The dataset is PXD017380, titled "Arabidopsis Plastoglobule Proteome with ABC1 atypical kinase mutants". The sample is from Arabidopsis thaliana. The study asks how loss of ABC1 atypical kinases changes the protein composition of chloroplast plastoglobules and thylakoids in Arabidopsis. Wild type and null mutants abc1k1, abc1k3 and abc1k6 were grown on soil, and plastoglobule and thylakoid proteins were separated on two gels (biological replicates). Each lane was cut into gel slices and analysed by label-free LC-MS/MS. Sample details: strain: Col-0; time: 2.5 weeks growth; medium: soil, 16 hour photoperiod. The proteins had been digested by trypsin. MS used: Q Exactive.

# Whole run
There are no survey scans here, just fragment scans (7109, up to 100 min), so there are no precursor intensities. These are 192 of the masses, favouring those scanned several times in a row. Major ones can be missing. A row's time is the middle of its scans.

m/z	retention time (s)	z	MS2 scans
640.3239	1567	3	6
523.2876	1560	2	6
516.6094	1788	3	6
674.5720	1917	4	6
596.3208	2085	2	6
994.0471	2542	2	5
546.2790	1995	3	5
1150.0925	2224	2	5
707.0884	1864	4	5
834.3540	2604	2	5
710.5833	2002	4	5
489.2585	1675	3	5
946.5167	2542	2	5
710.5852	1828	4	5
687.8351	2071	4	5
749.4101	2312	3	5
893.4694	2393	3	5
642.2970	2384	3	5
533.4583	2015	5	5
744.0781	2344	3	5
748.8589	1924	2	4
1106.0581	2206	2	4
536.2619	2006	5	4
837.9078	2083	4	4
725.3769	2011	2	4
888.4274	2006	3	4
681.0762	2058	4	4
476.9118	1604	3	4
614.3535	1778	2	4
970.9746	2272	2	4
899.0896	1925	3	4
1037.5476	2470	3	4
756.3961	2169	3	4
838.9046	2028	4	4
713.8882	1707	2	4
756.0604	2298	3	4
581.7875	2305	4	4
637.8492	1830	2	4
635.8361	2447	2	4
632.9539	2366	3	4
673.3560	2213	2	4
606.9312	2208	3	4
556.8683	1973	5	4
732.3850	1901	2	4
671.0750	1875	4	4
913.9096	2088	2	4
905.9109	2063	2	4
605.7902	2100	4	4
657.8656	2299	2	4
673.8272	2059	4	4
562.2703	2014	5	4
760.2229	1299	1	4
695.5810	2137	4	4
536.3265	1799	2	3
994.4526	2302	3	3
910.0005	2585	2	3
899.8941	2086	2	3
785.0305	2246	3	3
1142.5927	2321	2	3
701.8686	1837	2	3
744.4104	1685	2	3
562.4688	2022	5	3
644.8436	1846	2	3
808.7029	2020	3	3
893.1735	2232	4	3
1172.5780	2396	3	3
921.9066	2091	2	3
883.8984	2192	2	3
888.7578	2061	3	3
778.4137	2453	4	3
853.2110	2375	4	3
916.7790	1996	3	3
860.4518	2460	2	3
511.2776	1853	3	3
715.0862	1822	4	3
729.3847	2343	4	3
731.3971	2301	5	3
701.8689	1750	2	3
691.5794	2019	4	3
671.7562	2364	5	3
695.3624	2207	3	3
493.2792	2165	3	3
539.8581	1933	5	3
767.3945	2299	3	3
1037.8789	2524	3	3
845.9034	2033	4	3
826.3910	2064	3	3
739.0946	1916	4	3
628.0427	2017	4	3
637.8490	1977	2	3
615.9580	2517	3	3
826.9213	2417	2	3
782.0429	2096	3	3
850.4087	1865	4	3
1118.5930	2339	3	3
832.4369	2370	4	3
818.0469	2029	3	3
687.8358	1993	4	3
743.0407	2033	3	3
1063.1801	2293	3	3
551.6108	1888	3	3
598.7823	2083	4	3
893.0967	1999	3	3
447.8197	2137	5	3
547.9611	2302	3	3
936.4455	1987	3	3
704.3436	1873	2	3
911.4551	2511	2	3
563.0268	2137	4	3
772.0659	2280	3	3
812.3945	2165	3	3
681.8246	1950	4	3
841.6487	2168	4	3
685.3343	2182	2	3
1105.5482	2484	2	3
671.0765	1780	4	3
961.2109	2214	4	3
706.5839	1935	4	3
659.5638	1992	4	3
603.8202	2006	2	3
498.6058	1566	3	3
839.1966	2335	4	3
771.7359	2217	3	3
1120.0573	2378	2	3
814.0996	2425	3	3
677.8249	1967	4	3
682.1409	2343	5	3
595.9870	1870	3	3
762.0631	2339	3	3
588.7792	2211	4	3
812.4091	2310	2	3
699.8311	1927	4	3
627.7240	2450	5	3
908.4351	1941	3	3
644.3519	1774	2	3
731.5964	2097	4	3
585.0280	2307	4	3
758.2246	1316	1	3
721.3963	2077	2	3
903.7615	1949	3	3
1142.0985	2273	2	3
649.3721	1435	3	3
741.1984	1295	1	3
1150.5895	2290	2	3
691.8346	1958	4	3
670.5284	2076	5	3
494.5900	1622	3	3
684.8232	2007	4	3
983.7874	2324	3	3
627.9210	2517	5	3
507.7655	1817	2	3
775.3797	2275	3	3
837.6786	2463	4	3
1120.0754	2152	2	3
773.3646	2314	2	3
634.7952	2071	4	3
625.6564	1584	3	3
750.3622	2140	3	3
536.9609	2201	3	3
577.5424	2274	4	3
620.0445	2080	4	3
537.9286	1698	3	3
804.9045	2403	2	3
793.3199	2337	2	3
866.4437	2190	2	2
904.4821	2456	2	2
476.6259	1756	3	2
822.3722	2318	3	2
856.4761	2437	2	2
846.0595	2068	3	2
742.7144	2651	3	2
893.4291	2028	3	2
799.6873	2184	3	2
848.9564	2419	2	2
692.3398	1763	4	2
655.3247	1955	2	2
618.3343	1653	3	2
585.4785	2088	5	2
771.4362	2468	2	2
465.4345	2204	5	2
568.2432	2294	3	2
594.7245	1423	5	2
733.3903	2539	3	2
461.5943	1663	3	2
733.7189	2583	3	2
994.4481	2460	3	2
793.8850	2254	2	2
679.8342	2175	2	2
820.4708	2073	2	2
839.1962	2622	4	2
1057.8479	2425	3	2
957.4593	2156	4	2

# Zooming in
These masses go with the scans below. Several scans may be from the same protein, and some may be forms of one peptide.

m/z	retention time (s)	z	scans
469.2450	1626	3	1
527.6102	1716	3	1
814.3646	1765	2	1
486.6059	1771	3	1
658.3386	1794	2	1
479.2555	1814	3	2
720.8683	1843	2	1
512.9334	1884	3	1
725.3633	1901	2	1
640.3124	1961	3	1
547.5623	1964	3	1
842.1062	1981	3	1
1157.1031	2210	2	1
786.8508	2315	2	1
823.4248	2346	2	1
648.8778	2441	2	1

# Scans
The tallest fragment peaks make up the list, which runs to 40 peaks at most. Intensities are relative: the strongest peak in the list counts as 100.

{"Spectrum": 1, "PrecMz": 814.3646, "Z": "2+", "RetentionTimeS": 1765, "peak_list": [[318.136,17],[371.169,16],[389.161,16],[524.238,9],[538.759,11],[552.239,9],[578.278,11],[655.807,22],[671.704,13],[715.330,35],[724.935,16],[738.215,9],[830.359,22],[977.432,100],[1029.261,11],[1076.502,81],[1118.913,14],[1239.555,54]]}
Match: STEAYVFDHSNMAR, near certain, 99%
Assignments:
  318.136 b_3
  389.161 b_4
  524.238 a_5
  538.759 y_9++
  552.239 b_5
  578.278 y_5
  655.807 y_11++
  715.330 y_6
  830.359 y_7
  977.432 y_8
  1076.502 y_9
  1239.555 y_10

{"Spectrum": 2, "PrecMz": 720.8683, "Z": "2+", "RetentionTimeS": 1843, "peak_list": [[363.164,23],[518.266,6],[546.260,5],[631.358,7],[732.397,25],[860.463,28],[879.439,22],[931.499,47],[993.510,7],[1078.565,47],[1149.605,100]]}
Match: YQAFAQTLQQSR, near certain, 99%
Assignments:
  363.164 b_3
  518.266 y_4
  631.358 y_5
  732.397 y_6
  860.463 y_7
  931.499 y_8
  1078.565 y_9
  1149.605 y_10

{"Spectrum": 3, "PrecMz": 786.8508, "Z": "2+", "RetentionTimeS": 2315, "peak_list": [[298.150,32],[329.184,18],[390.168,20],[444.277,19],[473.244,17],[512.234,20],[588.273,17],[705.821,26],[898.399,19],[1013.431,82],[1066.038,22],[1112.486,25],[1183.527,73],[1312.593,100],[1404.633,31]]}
Match: YPEAVDFYDYYK, near certain, 99%
Assignments:
  390.168 b_3
  473.244 y_3
  512.234 PEAVD internal
  588.273 y_4
  898.399 y_6
  1013.431 y_7
  1112.486 y_8
  1183.527 y_9
  1312.593 y_10

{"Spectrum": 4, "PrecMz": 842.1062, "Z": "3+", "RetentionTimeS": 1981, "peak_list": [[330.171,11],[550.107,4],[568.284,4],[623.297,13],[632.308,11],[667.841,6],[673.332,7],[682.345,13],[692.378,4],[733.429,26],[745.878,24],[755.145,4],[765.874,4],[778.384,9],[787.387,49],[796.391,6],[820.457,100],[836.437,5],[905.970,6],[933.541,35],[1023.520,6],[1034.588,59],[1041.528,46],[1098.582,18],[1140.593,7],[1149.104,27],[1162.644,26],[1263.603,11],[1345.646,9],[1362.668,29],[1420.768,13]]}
Match: DITLSSVHHDGTVQTISGSSTILR, very likely, 90%
Assignments:
  330.171 b_3
  623.297 b_12-H2O++
  632.308 b_12++
  733.429 y_7
  745.878 b_14++
  787.387 b_15-H2O++
  796.391 b_15++
  820.457 y_8
  836.437 y_16++
  933.541 y_9
  1034.588 y_10
  1041.528 y_20++
  1162.644 y_11
  1263.603 b_12
  1362.668 b_13

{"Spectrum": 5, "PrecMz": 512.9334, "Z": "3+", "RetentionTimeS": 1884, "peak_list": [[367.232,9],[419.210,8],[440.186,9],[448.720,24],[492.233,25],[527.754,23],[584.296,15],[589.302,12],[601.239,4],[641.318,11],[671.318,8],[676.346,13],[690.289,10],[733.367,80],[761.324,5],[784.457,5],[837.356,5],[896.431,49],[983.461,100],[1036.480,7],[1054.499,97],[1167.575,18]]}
Match: AALNLASYGSSHAFK, near certain, 99%
Assignments:
  448.720 y_8++
  492.233 y_9++
  527.754 y_10++
  584.296 y_11++
  641.318 y_12++
  676.346 y_6
  733.367 y_7
  896.431 y_8
  983.461 y_9
  1036.480 y_10-H2O
  1054.499 y_10
  1167.575 y_11

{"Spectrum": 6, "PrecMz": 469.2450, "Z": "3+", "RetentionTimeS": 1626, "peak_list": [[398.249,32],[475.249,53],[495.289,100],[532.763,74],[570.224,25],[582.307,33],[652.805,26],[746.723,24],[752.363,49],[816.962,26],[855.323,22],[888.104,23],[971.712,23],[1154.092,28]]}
Match: ELVDYGPHPPPGK, very likely, 90%
Assignments:
  475.249 y_9++
  495.289 y_5
  532.763 y_10++
  582.307 y_11++

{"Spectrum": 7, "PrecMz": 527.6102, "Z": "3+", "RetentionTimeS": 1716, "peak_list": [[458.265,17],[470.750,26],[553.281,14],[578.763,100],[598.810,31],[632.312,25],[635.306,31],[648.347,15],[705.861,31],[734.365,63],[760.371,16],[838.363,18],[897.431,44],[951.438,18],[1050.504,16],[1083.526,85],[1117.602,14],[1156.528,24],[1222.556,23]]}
Match: LGDVISVHQC(pam)PDVK, very likely, 90%
Assignments:
  458.265 y_4
  553.281 b_10-H2O++
  598.810 y_10++
  632.312 y_5
  648.347 y_11++
  705.861 y_12++
  734.365 y_13++
  760.371 y_6
  897.431 y_7
  1083.526 y_9

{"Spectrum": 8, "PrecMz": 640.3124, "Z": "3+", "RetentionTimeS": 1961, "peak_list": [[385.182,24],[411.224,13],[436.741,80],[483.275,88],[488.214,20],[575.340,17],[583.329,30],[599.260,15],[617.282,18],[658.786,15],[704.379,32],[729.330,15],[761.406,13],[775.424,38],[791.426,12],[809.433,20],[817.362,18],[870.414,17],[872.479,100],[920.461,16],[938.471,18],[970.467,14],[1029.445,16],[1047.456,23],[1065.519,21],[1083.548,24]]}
Match: DSDIKEETEPAELLDSK, very likely, 90%
Assignments:
  411.224 PAEL internal
  436.741 y_8++
  575.340 y_5
  599.260 b_11-H2O++
  704.379 y_6
  729.330 b_13++
  775.424 y_7
  817.362 b_7
  872.479 y_8
  1029.445 b_9-H2O
  1047.456 b_9

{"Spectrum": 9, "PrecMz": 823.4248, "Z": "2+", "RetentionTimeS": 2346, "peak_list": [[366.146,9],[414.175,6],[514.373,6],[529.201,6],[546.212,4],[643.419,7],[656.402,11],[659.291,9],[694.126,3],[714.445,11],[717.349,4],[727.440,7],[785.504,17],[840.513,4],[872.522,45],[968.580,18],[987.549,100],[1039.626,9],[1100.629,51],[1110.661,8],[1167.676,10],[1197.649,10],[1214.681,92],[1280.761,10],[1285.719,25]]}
Match: ASDSANLDSAAELLIR, near certain, 99%
Assignments:
  514.373 y_4
  546.212 b_6
  643.419 y_5
  659.291 b_7
  714.445 y_6
  872.522 y_8
  987.549 y_9
  1100.629 y_10
  1197.649 y_11-NH3
  1214.681 y_11
  1285.719 y_12

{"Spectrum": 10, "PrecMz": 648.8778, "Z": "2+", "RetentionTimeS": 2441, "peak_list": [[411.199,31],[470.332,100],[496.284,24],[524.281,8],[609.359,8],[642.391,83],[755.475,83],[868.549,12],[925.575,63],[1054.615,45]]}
Match: ELEGLLGDPLLK, near certain, 99%
Assignments:
  470.332 y_4
  524.281 b_5-H2O
  642.391 y_6
  755.475 y_7
  868.549 y_8
  925.575 y_9
  1054.615 y_10

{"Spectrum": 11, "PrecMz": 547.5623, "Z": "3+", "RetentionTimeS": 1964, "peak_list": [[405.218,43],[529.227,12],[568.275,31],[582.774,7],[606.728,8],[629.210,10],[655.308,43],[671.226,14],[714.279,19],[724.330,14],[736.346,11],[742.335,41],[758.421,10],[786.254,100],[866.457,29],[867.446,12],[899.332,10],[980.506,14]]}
Match: APSEDFDLSSYNSGK with an aluminium ion in place of three protons (+23.958 Da) (unlocalised), toss-up, 40%
Assignments:
  568.275 y_5
  655.308 y_6
  671.226 b_6
  724.330 y_7-H2O
  742.335 y_7
  786.254 b_7
  899.332 b_8

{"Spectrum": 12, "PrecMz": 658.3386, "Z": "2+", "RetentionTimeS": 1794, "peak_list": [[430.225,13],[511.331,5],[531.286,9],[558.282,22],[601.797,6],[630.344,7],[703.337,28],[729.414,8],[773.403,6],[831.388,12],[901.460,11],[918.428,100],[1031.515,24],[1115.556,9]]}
Match: GNLISQGDIEGGR, very likely, 90%
Assignments:
  531.286 y_5
  703.337 y_7
  831.388 y_8
  918.428 y_9
  1031.515 y_10

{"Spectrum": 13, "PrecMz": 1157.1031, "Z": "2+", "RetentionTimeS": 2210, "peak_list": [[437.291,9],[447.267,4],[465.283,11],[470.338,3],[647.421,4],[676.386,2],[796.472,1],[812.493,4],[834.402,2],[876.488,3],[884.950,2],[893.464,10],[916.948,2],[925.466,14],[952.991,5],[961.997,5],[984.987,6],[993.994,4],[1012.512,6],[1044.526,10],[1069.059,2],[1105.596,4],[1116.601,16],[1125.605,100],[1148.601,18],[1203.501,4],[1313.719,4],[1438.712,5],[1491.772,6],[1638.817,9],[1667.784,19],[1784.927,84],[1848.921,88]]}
Match: none found

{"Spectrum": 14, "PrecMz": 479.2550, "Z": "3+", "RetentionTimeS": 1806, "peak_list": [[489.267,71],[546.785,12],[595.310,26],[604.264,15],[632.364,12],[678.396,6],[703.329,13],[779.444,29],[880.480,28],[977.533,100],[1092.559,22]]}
Match: FVPDPTFEEVKK, near certain, 99%
Assignments:
  489.267 y_8++
  546.785 y_9++
  595.310 y_10++
  604.264 PTFEE internal
  632.364 y_5
  703.329 PTFEEV internal
  880.480 y_7
  977.533 y_8
  1092.559 y_9

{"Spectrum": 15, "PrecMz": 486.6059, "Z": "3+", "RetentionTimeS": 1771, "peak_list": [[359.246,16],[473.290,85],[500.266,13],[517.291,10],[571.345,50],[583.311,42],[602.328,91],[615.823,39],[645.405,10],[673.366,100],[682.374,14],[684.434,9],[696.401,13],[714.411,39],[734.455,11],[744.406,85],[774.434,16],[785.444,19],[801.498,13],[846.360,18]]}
Match: KEIETLAAENLAR, near certain, 99%
Assignments:
  359.246 y_3
  473.290 y_4
  500.266 b_4
  583.311 b_5-H2O
  602.328 y_5
  673.366 y_6
  696.401 b_6-H2O
  714.411 b_6
  744.406 y_7
  785.444 b_7

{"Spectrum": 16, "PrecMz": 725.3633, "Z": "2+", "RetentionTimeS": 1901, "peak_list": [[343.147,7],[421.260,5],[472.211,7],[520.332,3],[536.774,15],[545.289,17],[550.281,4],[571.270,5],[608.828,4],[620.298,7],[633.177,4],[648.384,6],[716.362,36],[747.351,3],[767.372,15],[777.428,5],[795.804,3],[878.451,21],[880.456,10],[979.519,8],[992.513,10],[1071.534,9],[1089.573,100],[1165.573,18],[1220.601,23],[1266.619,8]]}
Match: QTMPNTEQVFVR, near certain, 99%
Assignments:
  343.147 b_3-H2O
  421.260 y_3
  520.332 y_4
  536.774 y_9-NH3++
  545.289 y_9++
  648.384 y_5
  716.362 precursor-H2O++
  777.428 y_6
  992.513 y_8
  1089.573 y_9
  1220.601 y_10

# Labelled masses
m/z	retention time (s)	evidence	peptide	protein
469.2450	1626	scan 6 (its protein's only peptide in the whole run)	ELVDYGPHPPPGK	NRPB1 (rests on one peptide)
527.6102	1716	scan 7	LGDVISVHQC(pam)PDVK	CDC48A (or a close relative)
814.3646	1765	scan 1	STEAYVFDHSNMAR	MPA1
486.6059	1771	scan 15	KEIETLAAENLAR	SS3
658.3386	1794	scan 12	GNLISQGDIEGGR	MPA1
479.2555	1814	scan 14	FVPDPTFEEVKK	PHS1
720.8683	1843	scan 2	YQAFAQTLQQSR	CDC48A (or a close relative)
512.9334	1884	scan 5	AALNLASYGSSHAFK	RNJ
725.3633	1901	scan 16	QTMPNTEQVFVR	GLU2
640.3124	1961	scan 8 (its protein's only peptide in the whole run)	DSDIKEETEPAELLDSK	PDS5C (rests on one peptide)
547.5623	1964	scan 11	APSEDFDLSSYNSGK with an aluminium ion in place of three protons (+23.958 Da); the site is not settled (only a guess)	PHS1, if the peptide is right
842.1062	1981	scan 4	DITLSSVHHDGTVQTISGSSTILR	MPA1
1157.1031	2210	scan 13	unassigned	-
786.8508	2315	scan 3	YPEAVDFYDYYK	GLU2
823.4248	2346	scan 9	ASDSANLDSAAELLIR	GLU2
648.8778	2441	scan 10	ELEGLLGDPLLK	GLU2

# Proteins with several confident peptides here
- Scans 1, 4 and 12: 3 peptides of Puromycin-sensitive aminopeptidase (MPA1, Q8H0S9). These scans cover residues 163-175, 500-523 and 677-690 of its 883 residues.
- Scans 2 and 7: 2 peptides of Cell division control protein 48 homolog A (CDC48A, P54609). These scans cover residues 100-113 and 759-770 of its 809 residues. Each could also come from a close relative.
- Scans 3, 9, 10 and 16: 4 peptides of Ferredoxin-dependent glutamate synthase 2, chloroplastic (GLU2, Q9T0P4). These scans cover residues 230-241, 379-394, 421-432 and 661-672 of its 1629 residues.